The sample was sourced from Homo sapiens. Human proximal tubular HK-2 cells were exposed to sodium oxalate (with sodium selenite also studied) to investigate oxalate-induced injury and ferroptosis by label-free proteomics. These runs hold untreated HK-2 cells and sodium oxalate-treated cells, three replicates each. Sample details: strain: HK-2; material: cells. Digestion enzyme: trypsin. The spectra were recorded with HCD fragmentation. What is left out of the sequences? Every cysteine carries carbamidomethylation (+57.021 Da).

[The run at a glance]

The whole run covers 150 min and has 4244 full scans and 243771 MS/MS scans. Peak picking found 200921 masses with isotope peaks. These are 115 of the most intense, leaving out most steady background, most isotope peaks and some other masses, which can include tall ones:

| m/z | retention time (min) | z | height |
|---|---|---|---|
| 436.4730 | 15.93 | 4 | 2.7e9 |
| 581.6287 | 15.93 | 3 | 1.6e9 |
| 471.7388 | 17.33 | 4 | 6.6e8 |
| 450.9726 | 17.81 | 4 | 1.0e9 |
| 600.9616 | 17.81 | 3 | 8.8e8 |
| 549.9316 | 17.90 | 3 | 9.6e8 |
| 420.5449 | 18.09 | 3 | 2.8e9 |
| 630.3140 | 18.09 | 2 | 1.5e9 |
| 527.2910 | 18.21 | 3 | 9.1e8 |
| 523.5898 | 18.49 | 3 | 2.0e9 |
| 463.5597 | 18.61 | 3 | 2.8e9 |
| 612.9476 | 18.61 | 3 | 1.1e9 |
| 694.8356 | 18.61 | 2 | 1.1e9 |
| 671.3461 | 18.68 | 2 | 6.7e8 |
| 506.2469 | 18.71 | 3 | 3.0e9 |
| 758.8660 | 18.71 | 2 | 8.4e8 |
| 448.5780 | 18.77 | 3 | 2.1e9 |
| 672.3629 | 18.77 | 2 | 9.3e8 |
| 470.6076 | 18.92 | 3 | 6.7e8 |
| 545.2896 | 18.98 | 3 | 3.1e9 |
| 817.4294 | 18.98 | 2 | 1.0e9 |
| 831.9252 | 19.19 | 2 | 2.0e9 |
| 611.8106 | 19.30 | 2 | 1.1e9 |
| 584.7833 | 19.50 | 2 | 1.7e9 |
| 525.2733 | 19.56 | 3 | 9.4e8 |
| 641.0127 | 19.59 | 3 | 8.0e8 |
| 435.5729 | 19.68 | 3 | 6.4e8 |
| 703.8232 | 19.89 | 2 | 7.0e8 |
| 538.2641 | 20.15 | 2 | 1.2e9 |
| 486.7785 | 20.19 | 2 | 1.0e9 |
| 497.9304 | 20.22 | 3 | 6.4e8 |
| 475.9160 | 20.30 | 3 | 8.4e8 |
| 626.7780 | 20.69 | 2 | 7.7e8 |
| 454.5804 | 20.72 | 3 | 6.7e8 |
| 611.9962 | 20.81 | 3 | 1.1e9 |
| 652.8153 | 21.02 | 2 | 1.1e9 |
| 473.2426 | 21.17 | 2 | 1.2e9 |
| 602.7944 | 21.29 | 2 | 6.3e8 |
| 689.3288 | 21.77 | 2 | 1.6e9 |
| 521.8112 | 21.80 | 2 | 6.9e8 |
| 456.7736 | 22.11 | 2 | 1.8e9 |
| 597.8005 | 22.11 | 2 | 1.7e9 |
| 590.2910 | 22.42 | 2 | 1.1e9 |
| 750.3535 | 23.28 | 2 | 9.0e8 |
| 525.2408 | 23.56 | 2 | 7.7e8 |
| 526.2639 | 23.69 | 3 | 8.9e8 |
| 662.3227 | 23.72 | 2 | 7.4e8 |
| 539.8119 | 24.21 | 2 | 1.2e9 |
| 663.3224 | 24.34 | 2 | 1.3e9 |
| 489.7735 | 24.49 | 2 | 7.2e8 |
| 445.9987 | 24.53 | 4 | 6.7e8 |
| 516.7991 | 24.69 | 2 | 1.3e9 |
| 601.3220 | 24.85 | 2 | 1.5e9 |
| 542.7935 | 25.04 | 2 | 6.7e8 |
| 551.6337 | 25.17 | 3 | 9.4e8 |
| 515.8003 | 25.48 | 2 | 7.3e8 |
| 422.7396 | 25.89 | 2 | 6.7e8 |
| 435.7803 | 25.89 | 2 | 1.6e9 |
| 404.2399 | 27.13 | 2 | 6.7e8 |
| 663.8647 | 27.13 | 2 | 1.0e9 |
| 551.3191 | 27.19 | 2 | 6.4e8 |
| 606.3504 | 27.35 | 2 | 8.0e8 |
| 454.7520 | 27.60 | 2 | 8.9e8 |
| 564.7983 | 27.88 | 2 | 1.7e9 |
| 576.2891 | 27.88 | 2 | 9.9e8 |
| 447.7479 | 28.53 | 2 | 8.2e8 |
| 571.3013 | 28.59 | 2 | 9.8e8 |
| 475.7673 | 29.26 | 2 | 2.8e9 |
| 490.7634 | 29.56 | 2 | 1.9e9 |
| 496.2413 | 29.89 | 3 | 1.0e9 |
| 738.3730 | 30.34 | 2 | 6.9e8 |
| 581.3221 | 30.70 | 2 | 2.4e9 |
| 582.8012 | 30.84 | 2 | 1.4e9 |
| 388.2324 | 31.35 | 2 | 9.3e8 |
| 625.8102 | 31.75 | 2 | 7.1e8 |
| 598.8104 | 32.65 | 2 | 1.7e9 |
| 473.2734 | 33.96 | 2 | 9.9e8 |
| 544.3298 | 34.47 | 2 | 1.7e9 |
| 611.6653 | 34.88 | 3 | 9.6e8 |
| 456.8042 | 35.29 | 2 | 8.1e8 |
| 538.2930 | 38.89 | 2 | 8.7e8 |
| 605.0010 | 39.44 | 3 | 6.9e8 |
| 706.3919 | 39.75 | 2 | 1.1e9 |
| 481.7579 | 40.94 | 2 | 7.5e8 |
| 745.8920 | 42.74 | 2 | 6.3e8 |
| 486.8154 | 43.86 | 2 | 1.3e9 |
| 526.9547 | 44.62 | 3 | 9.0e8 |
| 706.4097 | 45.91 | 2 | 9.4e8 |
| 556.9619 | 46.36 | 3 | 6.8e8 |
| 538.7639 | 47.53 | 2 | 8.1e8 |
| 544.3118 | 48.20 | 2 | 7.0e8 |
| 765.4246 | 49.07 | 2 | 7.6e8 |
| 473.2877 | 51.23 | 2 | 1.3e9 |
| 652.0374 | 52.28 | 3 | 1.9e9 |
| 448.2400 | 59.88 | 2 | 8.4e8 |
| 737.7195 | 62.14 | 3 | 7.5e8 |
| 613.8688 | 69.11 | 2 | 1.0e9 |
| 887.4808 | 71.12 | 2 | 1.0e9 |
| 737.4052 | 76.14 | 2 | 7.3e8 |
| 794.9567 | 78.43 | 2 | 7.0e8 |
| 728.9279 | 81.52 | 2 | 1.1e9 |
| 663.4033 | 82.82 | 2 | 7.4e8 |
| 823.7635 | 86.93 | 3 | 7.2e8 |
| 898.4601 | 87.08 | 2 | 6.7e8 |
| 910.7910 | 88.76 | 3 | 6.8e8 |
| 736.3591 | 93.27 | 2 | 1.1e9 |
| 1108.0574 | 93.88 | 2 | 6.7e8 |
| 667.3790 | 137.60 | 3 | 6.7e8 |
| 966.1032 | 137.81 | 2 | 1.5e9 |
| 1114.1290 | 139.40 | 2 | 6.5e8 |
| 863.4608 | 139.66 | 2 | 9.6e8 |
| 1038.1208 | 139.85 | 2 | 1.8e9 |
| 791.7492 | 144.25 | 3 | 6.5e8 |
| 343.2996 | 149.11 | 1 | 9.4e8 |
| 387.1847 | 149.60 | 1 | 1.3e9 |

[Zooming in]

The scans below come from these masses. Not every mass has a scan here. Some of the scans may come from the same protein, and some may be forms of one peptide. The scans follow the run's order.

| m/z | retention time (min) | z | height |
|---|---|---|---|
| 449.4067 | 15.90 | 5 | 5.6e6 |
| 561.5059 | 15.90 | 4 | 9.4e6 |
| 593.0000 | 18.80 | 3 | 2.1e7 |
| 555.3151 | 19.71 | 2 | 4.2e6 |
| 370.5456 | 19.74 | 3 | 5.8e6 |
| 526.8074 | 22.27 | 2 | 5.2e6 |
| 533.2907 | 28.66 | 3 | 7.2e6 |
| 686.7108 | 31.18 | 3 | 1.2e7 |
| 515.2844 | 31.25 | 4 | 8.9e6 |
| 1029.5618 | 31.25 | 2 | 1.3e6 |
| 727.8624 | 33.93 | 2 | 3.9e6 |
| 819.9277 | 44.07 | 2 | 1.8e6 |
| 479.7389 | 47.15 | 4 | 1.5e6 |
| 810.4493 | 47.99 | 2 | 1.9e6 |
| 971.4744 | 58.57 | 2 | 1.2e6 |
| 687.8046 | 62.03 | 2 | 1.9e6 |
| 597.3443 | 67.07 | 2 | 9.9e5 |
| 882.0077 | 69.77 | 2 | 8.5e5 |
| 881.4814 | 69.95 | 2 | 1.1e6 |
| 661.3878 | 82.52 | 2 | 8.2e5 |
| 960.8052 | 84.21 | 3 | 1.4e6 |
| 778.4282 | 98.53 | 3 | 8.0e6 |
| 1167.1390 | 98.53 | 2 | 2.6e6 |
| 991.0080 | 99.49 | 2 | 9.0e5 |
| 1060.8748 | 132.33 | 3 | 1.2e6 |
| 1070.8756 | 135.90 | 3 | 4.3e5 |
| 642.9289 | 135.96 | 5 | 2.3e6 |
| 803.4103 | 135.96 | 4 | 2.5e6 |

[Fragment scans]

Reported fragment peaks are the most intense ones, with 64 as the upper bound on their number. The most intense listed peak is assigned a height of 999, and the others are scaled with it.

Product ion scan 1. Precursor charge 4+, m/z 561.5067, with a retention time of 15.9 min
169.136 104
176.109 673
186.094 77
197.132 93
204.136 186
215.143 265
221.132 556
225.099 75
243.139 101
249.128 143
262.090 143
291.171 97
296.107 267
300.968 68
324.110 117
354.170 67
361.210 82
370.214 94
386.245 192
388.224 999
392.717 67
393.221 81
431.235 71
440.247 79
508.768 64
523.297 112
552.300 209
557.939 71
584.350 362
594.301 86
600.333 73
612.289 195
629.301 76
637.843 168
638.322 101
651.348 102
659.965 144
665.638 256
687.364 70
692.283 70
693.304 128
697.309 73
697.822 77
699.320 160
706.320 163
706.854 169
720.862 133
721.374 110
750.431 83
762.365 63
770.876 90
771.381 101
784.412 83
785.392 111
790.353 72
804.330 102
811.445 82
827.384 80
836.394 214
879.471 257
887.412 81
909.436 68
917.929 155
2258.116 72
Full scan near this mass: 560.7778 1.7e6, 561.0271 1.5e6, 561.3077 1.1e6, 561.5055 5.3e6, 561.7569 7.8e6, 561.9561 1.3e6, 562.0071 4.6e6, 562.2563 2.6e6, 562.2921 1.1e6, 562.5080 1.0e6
Fragment assignments: 204.136: y2; 291.171: y3; 388.224: y4; 584.350: y6; 361.210: y7²⁺; 879.471: y9; 440.247: y9²⁺; 508.768: y10²⁺; 594.301: y12²⁺; 770.876: y15²⁺; 836.394: y16²⁺; 557.939: y16³⁺; 917.929: y17²⁺; 612.289: y17³⁺; 665.638: y18³⁺; 699.320: y19³⁺; 249.128: b2; 370.214: y4-H2O; 431.235: y9-H2O²⁺; 629.301: y13-NH3²⁺; 697.822: y14-NH3²⁺; 762.365: y15-NH3²⁺; 827.384: y16-H2O²⁺; 221.132: a2; 169.136: int PV-CO; 197.132: int PV; 225.099: int HS; 262.090: int TC; 771.381: y15²⁺ iso1
Hits:
  FTCYMEHSGNHGTHPVPSGK (99%)

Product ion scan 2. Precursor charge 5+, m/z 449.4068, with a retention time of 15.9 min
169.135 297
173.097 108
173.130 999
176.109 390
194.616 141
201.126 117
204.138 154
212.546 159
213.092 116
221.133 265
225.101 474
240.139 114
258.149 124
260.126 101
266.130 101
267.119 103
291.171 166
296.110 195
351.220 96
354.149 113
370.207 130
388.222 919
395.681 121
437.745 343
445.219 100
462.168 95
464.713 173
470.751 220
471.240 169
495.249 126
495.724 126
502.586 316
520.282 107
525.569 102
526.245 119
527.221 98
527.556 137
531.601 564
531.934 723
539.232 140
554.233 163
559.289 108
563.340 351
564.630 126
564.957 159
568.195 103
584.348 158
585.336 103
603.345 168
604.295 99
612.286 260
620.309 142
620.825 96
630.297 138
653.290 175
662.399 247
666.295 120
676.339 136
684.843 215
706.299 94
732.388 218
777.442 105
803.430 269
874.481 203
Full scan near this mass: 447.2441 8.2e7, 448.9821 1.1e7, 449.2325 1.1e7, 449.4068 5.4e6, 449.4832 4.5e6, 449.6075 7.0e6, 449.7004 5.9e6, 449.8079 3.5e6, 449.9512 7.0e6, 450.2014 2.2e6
Same neutral mass as scan 1, at another charge and at about the same time. Recurring here: scan 1's y2, y3, y4, y6 and y17³⁺.
Fragment assignments: 204.138: y2; 291.171: y3; 388.222: y4; 194.616: y4²⁺; 584.348: y6; 471.240: y14³⁺; 612.286: y17³⁺; 370.207: y4-H2O; 221.133: a2
Hits:
  FTCYMEHSGNHGTHPVPSGK (90%)

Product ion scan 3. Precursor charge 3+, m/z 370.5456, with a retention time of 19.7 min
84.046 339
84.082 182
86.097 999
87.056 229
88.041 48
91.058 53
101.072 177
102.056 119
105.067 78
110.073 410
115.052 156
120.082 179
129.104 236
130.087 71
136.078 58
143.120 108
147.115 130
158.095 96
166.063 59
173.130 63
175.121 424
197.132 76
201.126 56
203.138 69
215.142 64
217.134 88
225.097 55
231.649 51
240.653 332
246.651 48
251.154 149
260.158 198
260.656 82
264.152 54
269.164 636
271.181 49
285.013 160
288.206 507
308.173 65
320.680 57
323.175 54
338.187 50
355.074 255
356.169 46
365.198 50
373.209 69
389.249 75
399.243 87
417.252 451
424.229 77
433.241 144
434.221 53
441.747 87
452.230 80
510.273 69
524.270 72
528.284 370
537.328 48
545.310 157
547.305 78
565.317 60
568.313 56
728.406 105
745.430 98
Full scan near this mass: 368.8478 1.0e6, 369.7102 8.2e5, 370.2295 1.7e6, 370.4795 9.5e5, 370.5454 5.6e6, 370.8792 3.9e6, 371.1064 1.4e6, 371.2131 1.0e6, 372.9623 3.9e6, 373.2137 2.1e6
Fragment assignments: 175.121: y1; 288.206: y2; 417.252: y3; 545.310: y4; 745.430: y6; 441.747: y7²⁺; 115.052: b2; 365.198: b4; 452.230: b5; 565.317: b6; 158.095: y1-NH3; 271.181: y2-NH3; 399.243: y3-H2O; 528.284: y4-NH3; 264.152: y4-H2O²⁺; 728.406: y6-NH3; 434.221: b5-H2O; 547.305: b6-H2O; 338.187: b7-H2O²⁺; 87.056: a2; 173.130: int SL-CO; 201.126: int SL; 251.154: int LH; 308.173: int GLH; 84.046: imm E-H2O; 86.097: imm L/I; 101.072: imm Q; 102.056: imm E; 110.073: imm H
Hits:
  GGLHSLQEIR (99%)

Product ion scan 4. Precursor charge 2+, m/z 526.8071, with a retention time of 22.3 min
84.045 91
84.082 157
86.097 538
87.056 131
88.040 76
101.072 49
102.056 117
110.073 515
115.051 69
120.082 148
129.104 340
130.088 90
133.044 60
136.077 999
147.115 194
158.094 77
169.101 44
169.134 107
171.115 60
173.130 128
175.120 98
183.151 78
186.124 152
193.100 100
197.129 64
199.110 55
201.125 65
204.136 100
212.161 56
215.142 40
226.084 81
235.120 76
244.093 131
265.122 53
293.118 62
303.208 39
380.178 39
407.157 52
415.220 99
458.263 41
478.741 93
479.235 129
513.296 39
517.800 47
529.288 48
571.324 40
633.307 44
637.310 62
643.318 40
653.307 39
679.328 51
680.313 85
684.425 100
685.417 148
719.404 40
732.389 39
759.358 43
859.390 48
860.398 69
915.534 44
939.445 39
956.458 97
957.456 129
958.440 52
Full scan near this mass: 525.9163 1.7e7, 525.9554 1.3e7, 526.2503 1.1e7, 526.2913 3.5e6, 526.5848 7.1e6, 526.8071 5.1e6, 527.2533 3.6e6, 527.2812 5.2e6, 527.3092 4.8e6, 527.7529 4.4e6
Fragment assignments: 147.115: y1; 204.136: y2; 303.208: y3; 719.404: y7; 915.534: y9; 458.263: y9²⁺; 235.120: b2; 637.310: b6; 129.104: y1-H2O; 130.088: y1-NH3; 186.124: y2-H2O; 732.389: b7-H2O; 517.800: precursor-H2O²⁺; 84.082: imm K-NH3; 86.097: imm L/I; 110.073: imm H
Hits:
  HPVTAMLVGK (90%)

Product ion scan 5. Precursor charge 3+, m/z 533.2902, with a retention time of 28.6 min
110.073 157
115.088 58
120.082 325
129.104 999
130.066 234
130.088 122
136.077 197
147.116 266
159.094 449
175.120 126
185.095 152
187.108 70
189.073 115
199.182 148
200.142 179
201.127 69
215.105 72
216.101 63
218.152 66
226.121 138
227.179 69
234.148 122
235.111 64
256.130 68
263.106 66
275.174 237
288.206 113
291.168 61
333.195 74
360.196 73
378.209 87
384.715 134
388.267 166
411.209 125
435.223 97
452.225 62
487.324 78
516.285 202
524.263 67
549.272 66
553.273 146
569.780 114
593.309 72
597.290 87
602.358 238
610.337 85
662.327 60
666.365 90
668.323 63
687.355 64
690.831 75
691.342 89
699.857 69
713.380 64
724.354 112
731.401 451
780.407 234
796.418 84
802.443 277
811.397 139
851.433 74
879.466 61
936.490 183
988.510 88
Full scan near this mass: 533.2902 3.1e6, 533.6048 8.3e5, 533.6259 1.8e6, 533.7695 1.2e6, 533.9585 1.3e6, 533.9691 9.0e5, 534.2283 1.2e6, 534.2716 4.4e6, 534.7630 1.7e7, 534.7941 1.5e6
Fragment assignments: 147.116: y1; 218.152: y2; 275.174: y3; 388.267: y4; 487.324: y5; 602.358: y6; 731.401: y7; 802.443: y8; 988.510: y9; 699.857: y13²⁺; 200.142: b2; 610.337: b6; 796.418: b7; 129.104: y1-H2O; 130.088: y1-NH3; 201.127: y2-NH3; 713.380: y7-H2O; 691.342: y13-NH3²⁺; 593.309: b6-NH3; 597.290: b11-NH3²⁺; 668.323: int PQGQWA; 159.094: imm W
Hits:
  AKPQGQWAEN[Deamidated]VLGAK (99%)

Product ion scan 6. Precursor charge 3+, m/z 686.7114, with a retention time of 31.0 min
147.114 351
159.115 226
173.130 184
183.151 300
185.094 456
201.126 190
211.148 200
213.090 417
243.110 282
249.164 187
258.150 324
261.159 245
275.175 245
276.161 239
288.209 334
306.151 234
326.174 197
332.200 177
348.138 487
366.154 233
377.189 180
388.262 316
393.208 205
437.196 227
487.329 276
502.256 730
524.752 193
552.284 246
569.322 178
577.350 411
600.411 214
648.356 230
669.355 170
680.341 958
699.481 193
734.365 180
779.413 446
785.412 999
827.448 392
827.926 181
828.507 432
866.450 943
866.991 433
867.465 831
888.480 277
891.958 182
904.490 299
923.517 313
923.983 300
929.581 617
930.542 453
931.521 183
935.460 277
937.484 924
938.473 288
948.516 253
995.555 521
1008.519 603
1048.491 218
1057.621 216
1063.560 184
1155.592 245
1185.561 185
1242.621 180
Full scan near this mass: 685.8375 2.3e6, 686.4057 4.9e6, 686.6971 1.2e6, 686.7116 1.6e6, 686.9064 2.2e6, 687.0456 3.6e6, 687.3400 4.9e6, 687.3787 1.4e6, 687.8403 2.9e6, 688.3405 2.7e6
Fragment assignments: 147.114: y1; 276.161: y2; 502.256: y4; 785.412: y7; 393.208: y7²⁺; 995.555: y9; 923.517: y17²⁺; 213.090: b2; 326.174: b3; 935.460: b9; 1063.560: b10; 827.448: b16²⁺; 258.150: y2-H2O; 779.413: y14-NH3²⁺; 185.094: a2
Hits:
  DPLSANHSLKPLPSVPEEK (99%)

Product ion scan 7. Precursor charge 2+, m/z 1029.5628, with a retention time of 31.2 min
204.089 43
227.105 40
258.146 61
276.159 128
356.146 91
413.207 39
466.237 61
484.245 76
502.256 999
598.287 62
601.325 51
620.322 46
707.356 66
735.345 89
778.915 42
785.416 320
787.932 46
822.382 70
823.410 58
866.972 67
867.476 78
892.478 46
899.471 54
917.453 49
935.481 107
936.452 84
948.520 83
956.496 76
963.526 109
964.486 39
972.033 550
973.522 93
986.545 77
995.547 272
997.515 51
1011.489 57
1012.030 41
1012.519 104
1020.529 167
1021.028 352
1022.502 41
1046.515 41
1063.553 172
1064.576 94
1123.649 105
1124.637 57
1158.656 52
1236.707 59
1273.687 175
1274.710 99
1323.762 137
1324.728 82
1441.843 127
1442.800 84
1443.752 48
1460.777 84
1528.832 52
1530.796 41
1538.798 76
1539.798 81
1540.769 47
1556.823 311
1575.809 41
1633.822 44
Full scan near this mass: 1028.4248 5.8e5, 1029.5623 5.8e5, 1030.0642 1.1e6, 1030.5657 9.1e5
The same neutral mass as scan 6, at another charge and at about the same time. Recurring here: that scan's b9, b10, y2, y4, y7 and y9.
Fragment assignments: 276.159: y2; 502.256: y4; 601.325: y5; 785.416: y7; 995.547: y9; 1123.649: y10; 1236.707: y11; 1323.762: y12; 787.932: y14²⁺; 866.972: y16²⁺; 972.033: y18²⁺; 413.207: b4; 484.245: b5; 598.287: b6; 735.345: b7; 822.382: b8; 935.481: b9; 1063.553: b10; 1273.687: b12; 1556.823: b15; 778.915: b15²⁺; 956.496: b18²⁺; 258.146: y2-H2O; 1442.800: y13-H2O; 963.526: y18-NH3²⁺; 466.237: b5-H2O; 917.453: b9-H2O; 1046.515: b10-NH3; 1539.798: b15-NH3; 707.356: a7; 1020.529: precursor-H2O²⁺; 1021.028: precursor-NH3²⁺; 227.105: int PE; 356.146: int PEE; 620.322: int PLSANH; 867.476: y16²⁺ iso1
Hits:
  DPLSANHSLKPLPSVPEEK (99%)

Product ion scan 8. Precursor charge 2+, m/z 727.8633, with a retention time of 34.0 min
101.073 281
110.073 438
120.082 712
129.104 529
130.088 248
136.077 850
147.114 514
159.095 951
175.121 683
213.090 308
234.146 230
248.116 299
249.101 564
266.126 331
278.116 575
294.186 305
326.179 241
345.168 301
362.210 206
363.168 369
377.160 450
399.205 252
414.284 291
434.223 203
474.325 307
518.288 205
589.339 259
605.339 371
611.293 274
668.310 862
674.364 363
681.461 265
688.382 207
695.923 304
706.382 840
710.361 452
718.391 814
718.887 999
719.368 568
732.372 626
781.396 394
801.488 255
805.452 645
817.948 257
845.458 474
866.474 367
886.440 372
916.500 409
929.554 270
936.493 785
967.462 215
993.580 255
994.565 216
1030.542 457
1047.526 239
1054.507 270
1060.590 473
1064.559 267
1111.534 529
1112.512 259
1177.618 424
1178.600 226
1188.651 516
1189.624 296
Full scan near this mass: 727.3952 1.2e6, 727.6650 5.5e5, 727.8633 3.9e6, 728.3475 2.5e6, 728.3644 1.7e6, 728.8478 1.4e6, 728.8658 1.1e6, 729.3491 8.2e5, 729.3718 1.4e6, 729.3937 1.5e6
Fragment assignments: 175.121: y1; 732.372: y6; 845.458: y7; 916.500: y8; 1030.542: y9; 1177.618: y10; 278.116: b2; 120.082: imm F; 136.077: imm Y
Hits:
  YNFNAINNSEIR (99%)

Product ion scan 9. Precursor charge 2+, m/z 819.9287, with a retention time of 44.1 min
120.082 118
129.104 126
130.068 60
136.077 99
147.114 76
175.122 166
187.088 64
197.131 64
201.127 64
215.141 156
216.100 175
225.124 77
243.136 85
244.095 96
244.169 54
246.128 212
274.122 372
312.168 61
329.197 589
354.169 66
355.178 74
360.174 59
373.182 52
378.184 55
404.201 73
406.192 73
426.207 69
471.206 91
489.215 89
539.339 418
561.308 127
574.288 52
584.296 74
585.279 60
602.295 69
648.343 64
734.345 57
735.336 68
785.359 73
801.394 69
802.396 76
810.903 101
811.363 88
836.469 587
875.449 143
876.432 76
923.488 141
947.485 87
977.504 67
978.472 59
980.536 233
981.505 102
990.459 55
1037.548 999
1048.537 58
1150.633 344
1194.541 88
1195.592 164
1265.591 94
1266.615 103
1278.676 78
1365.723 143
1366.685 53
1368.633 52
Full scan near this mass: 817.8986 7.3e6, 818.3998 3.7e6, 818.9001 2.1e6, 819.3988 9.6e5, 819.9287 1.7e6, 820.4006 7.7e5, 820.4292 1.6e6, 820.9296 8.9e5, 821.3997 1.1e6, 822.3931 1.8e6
Fragment assignments: 175.122: y1; 329.197: y3; 539.339: y5; 836.469: y8; 980.536: y10; 1037.548: y11; 1150.633: y12; 1278.676: y13; 1365.723: y14; 274.122: b2; 489.215: b4; 602.295: b5; 312.168: y3-NH3; 471.206: b4-H2O; 584.296: b5-H2O; 585.279: b5-NH3; 785.359: b8-H2O; 246.128: a2; 216.100: int SQ
Hits:
  SWSQLGGSPAEPIPGR (99%)

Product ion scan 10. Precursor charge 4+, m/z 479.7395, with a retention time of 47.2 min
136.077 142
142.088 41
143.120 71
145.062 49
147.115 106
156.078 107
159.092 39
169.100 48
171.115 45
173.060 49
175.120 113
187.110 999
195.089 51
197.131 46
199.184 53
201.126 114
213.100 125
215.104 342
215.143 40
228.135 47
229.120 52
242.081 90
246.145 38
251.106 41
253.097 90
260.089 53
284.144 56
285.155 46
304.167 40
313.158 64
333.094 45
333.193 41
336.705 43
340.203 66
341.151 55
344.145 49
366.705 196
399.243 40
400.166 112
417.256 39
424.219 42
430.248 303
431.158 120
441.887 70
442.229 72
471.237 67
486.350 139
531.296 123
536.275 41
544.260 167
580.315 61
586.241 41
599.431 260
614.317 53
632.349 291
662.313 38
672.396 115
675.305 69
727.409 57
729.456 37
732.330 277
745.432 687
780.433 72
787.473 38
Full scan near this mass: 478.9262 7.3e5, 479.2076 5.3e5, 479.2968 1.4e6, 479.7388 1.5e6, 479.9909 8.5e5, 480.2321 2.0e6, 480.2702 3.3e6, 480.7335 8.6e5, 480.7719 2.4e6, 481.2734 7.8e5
Fragment assignments: 175.120: y1; 304.167: y2; 417.256: y3; 580.315: y4; 780.433: y6; 253.097: b2; 400.166: b3; 586.241: b4; 399.243: y3-H2O; 136.077: imm Y; 159.092: imm W
Hits:
  DHFWLNEGHTVYLER (80%)
  none of these (20%)

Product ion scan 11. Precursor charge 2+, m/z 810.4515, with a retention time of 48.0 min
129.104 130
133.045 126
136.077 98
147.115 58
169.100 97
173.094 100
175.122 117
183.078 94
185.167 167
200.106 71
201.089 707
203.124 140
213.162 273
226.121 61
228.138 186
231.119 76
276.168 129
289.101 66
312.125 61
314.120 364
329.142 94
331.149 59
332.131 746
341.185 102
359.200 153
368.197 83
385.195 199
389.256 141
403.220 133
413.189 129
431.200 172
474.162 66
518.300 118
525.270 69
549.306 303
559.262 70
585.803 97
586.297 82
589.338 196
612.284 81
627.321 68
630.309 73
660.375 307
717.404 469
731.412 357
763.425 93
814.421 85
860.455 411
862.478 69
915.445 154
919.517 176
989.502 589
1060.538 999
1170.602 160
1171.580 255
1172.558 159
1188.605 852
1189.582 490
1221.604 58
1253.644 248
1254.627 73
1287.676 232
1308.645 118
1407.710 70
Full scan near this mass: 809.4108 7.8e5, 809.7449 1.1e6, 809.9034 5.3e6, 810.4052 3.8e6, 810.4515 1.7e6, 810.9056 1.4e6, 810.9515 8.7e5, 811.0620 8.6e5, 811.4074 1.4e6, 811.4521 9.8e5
Fragment assignments: 147.115: y1; 763.425: y7; 862.478: y8; 919.517: y9; 1221.604: y12; 1308.645: y13; 1407.710: y14; 213.162: b2; 129.104: y1-H2O; 185.167: a2; 133.045: imm C(cam)
Hits:
  IVVSCAAGVTISSVEK (60%)
  none of these (40%)

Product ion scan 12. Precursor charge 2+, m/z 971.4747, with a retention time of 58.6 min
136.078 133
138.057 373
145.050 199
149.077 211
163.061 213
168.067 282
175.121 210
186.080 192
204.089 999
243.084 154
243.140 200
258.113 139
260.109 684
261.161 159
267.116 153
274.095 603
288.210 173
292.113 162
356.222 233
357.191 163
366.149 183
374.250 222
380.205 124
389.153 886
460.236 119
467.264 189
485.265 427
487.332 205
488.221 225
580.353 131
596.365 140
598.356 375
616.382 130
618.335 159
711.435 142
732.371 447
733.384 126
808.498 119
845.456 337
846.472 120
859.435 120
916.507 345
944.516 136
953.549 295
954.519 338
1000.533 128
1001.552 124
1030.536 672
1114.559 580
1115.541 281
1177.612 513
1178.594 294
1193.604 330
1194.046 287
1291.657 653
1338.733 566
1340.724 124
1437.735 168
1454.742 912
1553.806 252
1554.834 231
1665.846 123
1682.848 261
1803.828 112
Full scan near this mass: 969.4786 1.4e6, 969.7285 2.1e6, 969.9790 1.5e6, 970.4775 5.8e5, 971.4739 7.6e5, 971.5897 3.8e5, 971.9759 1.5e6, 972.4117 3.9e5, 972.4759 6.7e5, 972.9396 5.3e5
Compared with scan 8, the neutral mass is about 487.22 Da heavier. Shared peaks include scan 8's y1, y6, y7, y9 and y10.
Fragment assignments: 175.121: y1; 288.210: y2; 618.335: y5; 732.371: y6; 845.456: y7; 1030.536: y9; 1177.612: y10; 1291.657: y11; 1682.848: y14; 260.109: b2; 389.153: b3; 488.221: b4; 243.084: b2-NH3; 136.078: imm Y
Hits:
  MQEVYNFNAINNSEIR (99%)

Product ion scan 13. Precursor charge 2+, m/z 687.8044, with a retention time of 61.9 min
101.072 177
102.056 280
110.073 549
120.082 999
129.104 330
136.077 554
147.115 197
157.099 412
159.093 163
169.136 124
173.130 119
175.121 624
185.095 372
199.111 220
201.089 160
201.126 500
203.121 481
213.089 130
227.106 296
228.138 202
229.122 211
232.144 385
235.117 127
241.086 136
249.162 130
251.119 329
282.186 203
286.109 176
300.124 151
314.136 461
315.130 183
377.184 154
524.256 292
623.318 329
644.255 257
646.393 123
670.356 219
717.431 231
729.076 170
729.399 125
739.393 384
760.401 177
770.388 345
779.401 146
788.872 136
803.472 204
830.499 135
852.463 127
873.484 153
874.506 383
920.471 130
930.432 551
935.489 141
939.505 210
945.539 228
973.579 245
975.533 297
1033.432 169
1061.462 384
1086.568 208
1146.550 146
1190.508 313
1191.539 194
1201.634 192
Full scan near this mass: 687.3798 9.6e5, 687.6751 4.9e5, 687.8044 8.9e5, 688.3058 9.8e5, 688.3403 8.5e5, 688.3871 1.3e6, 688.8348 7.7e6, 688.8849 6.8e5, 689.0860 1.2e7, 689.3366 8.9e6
Fragment assignments: 175.121: y1; 377.184: y3; 524.256: y4; 623.318: y5; 770.388: y6; 930.432: y7; 1061.462: y8; 1190.508: y9; 185.095: b2; 314.136: b3; 157.099: a2; 102.056: imm E; 120.082: imm F
Hits:
  SPEMCFVFSDR (99%)

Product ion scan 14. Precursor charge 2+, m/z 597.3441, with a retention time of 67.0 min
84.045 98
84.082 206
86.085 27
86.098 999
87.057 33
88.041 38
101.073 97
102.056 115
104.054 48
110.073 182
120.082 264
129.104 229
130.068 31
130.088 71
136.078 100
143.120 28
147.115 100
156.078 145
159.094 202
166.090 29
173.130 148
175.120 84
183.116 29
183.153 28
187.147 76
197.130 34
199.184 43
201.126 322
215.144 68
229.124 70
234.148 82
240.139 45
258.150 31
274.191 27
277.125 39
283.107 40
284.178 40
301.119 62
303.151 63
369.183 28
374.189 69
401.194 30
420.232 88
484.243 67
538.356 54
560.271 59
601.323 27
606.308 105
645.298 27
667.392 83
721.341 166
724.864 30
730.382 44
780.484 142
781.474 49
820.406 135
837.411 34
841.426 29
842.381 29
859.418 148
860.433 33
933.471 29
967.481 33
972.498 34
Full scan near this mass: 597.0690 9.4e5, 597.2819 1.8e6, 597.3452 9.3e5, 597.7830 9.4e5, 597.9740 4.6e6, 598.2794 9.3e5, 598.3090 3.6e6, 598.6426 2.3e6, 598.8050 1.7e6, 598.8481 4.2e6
Fragment assignments: 175.120: y1; 538.356: y4; 667.392: y5; 780.484: y6; 301.119: b3; 283.107: b3-H2O; 102.056: a1; 84.045: imm E-H2O; 86.098: imm L/I; 87.057: imm N; 110.073: imm H
Hits:
  EGNILELLHR (70%)
  none of these (30%)

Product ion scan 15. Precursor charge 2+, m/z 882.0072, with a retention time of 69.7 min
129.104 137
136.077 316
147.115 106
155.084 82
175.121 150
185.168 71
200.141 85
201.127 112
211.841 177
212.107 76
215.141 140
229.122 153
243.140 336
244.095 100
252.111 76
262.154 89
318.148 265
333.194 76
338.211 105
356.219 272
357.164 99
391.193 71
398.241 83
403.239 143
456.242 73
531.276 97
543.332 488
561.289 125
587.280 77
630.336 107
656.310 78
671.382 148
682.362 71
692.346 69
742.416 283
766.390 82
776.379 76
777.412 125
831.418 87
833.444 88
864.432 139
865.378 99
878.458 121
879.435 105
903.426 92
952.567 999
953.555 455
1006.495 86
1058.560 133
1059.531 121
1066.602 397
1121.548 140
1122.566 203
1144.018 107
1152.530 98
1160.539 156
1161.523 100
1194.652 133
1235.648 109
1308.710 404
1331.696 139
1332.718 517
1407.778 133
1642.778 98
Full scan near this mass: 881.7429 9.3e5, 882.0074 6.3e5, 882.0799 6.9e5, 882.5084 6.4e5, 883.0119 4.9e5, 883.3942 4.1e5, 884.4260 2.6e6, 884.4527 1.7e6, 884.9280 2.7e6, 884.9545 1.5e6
Fragment assignments: 175.121: y1; 262.154: y2; 333.194: y3; 543.332: y5; 671.382: y6; 742.416: y7; 952.567: y9; 1066.602: y10; 1194.652: y11; 1308.710: y12; 1407.778: y13; 243.140: b2; 356.219: b3; 338.211: b3-H2O; 215.141: a2
Hits:
  ELLVNQNPIAQPLASR (99%)

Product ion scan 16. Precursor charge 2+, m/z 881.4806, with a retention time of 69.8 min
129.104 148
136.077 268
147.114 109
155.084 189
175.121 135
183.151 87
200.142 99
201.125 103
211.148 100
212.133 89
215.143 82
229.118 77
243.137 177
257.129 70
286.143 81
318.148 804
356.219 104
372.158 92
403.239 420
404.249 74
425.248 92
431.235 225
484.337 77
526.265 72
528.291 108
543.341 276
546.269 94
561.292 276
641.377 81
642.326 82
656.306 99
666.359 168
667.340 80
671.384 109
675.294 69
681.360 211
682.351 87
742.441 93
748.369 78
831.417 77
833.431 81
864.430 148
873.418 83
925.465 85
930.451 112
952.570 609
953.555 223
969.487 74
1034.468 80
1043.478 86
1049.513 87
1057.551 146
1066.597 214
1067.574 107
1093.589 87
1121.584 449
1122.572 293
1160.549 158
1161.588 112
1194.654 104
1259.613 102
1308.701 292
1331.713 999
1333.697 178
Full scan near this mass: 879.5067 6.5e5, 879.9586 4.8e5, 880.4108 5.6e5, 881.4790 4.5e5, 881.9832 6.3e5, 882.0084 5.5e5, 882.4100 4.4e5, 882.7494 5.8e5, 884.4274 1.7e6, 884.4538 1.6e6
Fragment assignments: 175.121: y1; 546.269: y5; 925.465: y8; 1121.584: y10; 561.292: y10²⁺; 1331.713: y12; 666.359: y12²⁺; 155.084: b2; 318.148: b3; 431.235: b4; 528.291: b5; 641.377: b6; 403.239: a4; 372.158: int GAEN; 136.077: imm Y
Hits:
  PGYIPIPVLHEGAENR (99%)

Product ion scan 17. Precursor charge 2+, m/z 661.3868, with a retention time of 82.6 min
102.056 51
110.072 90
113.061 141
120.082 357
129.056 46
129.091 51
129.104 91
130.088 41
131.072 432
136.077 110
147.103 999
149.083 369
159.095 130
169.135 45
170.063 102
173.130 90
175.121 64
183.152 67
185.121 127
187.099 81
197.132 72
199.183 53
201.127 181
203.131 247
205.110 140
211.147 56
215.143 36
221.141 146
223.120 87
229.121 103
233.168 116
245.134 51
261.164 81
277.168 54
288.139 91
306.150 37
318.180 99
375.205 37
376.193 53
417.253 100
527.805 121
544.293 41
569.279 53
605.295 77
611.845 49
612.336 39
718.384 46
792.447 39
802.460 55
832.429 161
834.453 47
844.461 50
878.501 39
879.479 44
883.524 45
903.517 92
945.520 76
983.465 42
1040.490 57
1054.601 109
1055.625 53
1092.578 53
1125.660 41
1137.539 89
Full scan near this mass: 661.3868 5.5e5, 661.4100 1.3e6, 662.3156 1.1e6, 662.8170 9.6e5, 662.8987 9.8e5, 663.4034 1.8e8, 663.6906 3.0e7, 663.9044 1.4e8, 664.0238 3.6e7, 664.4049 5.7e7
Fragment assignments: 175.121: y1; 844.461: y7; 1054.601: y9; 527.805: y9²⁺; 611.845: y11²⁺; 197.132: b2; 945.520: b9-H2O; 169.135: a2; 102.056: imm E
Hits:
  VPAPIQDLEALR (50%)
  none of these (50%)

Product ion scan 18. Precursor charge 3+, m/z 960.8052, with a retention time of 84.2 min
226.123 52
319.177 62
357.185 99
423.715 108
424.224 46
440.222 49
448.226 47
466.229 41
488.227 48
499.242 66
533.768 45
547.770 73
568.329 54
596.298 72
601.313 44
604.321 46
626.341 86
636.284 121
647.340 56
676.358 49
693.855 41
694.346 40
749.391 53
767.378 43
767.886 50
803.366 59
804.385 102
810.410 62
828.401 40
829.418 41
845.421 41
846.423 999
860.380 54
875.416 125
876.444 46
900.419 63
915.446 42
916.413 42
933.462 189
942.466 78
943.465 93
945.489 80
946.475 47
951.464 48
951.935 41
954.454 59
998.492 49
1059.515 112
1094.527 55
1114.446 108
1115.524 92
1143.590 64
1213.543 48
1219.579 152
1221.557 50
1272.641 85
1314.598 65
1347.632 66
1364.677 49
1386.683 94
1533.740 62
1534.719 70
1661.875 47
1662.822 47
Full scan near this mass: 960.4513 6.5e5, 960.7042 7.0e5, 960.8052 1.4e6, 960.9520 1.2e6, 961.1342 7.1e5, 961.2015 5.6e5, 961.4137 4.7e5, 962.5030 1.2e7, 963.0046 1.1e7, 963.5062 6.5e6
Fragment assignments: 319.177: y3; 448.226: y4; 636.284: y6; 846.423: y8; 423.715: y8²⁺; 945.489: y9; 1059.515: y10; 1219.579: y11; 1347.632: y12; 440.222: b3; 676.358: b5; 933.462: b7; 1143.590: b9; 1272.641: b10; 1386.683: b11; 693.855: b11²⁺; 1533.740: b12; 767.378: b12²⁺; 828.401: y8-H2O; 860.380: y15-H2O²⁺; 1094.527: y19-NH3²⁺; 915.446: b7-H2O; 916.413: b7-NH3; 767.886: b12²⁺ iso1
Hits:
  YYLVHQEPLENFQCNVPLGMESGR (99%)

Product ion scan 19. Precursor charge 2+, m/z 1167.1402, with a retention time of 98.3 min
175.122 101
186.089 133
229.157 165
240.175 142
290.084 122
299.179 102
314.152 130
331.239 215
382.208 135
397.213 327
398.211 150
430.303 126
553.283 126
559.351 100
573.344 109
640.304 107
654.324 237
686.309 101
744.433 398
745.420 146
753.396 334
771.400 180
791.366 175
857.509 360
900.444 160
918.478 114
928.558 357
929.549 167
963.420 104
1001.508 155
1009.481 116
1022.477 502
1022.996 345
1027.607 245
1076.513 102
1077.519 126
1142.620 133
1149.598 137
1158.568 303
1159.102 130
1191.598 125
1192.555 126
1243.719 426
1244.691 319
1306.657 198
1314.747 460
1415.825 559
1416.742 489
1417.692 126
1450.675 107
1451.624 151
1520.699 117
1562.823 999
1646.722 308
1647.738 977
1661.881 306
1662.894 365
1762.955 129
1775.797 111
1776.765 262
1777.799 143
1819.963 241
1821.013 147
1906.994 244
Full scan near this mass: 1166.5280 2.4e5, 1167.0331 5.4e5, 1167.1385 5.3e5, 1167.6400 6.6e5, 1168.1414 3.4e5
Fragment assignments: 331.239: y3; 430.303: y4; 559.351: y5; 744.433: y7; 857.509: y8; 928.558: y9; 1027.607: y10; 1142.620: y11; 1314.747: y13; 1562.823: y15; 1661.881: y16; 1762.955: y17; 1819.963: y18; 1906.994: y19; 771.400: b9; 918.478: b10; 1191.598: b13; 553.283: b7-H2O; 654.324: b8-H2O; 753.396: b9-H2O; 900.444: b10-H2O; 1001.508: b11-H2O; 1662.894: y16 iso1
Hits:
  IGQGASGTVFTATDVALGQEVAIK (99%)

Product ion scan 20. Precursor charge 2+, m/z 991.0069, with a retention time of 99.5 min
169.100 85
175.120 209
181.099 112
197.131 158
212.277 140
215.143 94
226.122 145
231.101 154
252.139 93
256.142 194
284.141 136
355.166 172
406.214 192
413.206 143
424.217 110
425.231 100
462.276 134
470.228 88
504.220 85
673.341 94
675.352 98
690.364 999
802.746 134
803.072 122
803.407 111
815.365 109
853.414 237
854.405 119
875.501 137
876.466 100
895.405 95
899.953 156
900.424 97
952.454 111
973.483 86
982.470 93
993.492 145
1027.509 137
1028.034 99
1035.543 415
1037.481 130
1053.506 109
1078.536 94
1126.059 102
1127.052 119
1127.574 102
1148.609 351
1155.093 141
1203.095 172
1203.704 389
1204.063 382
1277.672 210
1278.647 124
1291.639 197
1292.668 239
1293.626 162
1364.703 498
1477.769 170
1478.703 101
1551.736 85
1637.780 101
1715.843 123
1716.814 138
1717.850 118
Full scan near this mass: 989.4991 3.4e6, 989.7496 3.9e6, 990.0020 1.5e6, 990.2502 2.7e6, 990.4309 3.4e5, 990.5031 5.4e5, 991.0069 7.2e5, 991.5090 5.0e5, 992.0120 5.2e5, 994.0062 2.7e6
Fragment assignments: 462.276: y4; 875.501: y8; 1035.543: y9; 1148.609: y10; 1277.672: y11; 1364.703: y12; 1477.769: y13; 1637.780: y14; 215.143: b2; 504.220: b4; 197.131: b2-H2O; 815.365: b7-H2O; 982.470: precursor-NH3²⁺
Hits:
  ITECLSELCSVQVMALK (99%)

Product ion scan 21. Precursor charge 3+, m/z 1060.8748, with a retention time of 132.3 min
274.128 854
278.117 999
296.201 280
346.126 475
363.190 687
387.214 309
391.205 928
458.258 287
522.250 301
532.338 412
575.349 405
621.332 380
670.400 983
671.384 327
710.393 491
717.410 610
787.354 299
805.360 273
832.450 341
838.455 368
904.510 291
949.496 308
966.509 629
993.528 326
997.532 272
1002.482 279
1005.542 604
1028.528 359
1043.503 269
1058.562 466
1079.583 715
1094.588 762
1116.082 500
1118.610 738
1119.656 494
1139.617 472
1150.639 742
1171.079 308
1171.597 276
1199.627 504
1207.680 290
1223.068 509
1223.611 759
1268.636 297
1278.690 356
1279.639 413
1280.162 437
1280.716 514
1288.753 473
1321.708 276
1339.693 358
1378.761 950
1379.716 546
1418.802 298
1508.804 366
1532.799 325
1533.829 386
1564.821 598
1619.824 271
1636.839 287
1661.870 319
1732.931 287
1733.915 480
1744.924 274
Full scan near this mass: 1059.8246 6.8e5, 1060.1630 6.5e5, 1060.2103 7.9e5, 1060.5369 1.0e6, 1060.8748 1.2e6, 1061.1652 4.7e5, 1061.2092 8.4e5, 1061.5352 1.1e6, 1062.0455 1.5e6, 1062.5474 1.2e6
Fragment assignments: 532.338: y4; 717.410: y6; 832.450: y7; 1139.617: y10; 1268.636: y11; 1339.693: y12; 1279.639: y24²⁺; 278.117: b2; 391.205: b3; 522.250: b4; 949.496: b8; 1171.079: y22-NH3²⁺; 1223.068: b23-NH3²⁺
Hits:
  YNLMVLSQDGSVQSGFLAEGHLDGQPFLR selected as M+2 (75%)
  YNLMVLSQDGSVQ[Deamidated]SGFLAEGHLDGQPFLR selected as M+1 (10%)
  none of these (15%)
The extra dalton could be deamidation or an isotope peak.

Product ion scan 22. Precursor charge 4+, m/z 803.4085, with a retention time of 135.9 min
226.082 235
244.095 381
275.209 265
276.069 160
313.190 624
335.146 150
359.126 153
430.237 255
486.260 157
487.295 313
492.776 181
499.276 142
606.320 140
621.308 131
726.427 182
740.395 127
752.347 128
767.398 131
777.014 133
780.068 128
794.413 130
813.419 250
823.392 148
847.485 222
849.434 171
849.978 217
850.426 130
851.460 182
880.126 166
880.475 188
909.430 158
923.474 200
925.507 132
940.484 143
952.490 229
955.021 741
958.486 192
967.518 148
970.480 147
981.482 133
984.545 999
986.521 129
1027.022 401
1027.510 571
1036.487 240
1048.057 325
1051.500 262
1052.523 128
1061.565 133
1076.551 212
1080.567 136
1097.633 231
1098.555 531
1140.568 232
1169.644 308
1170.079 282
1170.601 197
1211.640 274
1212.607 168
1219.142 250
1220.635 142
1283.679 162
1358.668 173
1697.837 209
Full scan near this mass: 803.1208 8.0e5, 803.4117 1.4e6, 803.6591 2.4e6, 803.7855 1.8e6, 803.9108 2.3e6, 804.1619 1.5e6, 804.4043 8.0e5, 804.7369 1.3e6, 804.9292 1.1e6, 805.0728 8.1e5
Fragment assignments: 275.209: y2; 487.295: y4; 851.460: y7; 1098.555: y9; 1211.640: y10; 606.320: y10²⁺; 1358.668: y11; 1697.837: y14; 849.434: y14²⁺; 958.486: y16²⁺; 1027.022: y17²⁺; 1076.551: y18²⁺; 780.068: y19³⁺; 1219.142: y20²⁺; 244.095: b2; 359.126: b3; 226.082: b2-H2O
Hits:
  NEDSQSIVWVHAFPELFLSCLNHPDKK (99%)

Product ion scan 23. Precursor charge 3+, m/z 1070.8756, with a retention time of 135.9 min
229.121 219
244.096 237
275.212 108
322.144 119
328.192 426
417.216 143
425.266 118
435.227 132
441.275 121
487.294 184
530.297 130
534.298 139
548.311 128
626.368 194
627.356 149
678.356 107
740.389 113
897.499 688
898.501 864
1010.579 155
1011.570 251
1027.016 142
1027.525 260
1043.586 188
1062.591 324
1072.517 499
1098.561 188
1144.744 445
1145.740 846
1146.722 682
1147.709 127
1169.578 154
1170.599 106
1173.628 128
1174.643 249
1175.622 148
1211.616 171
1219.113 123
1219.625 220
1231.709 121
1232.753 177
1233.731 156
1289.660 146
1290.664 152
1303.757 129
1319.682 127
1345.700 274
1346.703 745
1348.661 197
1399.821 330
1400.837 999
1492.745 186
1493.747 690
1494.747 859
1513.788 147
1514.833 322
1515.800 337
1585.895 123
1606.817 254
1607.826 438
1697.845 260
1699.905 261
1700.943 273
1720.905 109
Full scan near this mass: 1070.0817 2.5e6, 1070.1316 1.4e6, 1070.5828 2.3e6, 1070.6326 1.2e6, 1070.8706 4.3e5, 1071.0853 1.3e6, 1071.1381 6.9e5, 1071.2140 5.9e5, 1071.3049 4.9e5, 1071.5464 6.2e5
Same neutral mass as scan 22, in a different charge state and at about the same time. The peaks in common include that scan's b2, y2, y4, y10, y14 and y17²⁺.
Fragment assignments: 275.212: y2; 487.294: y4; 1211.616: y10; 1697.845: y14; 1027.016: y17²⁺; 1169.578: y19²⁺; 1219.113: y20²⁺; 244.096: b2; 1027.525: y17²⁺ iso1
Hits:
  NEDSQSIVWVHAFPELFLSCLNHPDKK (90%)

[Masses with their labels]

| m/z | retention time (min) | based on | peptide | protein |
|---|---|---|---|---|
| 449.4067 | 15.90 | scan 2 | FTCYMEHSGNHGTHPVPSGK | MICB |
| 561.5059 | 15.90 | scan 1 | FTCYMEHSGNHGTHPVPSGK | MICB |
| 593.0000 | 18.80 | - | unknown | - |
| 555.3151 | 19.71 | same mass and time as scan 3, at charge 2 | GGLHSLQEIR | MICB |
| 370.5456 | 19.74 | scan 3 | GGLHSLQEIR | MICB |
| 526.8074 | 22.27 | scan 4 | HPVTAMLVGK | LTA4H |
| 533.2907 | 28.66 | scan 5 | AKPQGQWAEN[Deamidated]VLGAK | MICB |
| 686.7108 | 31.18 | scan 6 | DPLSANHSLKPLPSVPEEK | PAK2 |
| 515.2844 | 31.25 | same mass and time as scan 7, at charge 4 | DPLSANHSLKPLPSVPEEK | PAK2 |
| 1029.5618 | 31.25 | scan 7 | DPLSANHSLKPLPSVPEEK | PAK2 |
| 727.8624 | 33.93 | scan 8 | YNFNAINNSEIR | LTA4H |
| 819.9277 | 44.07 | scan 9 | SWSQLGGSPAEPIPGR | BCAM |
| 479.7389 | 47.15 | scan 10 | DHFWLNEGHTVYLER (uncertain) | LTA4H, if the peptide is right |
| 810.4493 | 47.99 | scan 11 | IVVSCAAGVTISSVEK (uncertain) | PYCR2, if the peptide is right |
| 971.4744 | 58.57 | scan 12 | MQEVYNFNAINNSEIR | LTA4H |
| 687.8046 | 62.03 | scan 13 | SPEMCFVFSDR | ADSL |
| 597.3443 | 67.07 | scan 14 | EGNILELLHR (uncertain) | NCAPG, if the peptide is right |
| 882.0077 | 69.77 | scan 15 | ELLVNQNPIAQPLASR | NHP2 |
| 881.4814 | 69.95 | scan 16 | PGYIPIPVLHEGAENR | BAG3 |
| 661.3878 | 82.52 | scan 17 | VPAPIQDLEALR (uncertain) | ATXN10, if the peptide is right |
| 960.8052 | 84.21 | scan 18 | YYLVHQEPLENFQCNVPLGMESGR | NRP2 |
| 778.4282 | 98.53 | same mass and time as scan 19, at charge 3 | IGQGASGTVFTATDVALGQEVAIK | PAK2 |
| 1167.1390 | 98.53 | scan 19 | IGQGASGTVFTATDVALGQEVAIK | PAK2 |
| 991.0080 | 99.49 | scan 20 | ITECLSELCSVQVMALK | TNPO3 |
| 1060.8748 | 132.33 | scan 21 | YNLMVLSQDGSVQSGFLAEGHLDGQPFLR selected as M+2 (uncertain) | MICB |
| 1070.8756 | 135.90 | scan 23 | NEDSQSIVWVHAFPELFLSCLNHPDKK | ATXN10 |
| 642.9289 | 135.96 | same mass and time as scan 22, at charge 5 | NEDSQSIVWVHAFPELFLSCLNHPDKK | ATXN10 |
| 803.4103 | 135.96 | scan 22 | NEDSQSIVWVHAFPELFLSCLNHPDKK | ATXN10 |

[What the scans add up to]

- Scans 1, 2, 3, 5 and 21: 4 peptides of MHC class I polypeptide-related sequence B (MICB, Q29980). These scans cover residues 30-58, 66-80, 108-117 and 280-299 of its 383 residues.
- Scans 4, 8 and 12: 3 peptides of Leukotriene A-4 hydrolase (LTA4H, P09960). These scans cover residues 521-536 and 597-606 of its 611 residues. Scan 10 may belong here too.
- Scans 6, 7 and 19: 2 peptides of Serine/threonine-protein kinase PAK 2 (PAK2, Q13177). These scans cover residues 29-47 and 255-278 of its 524 residues.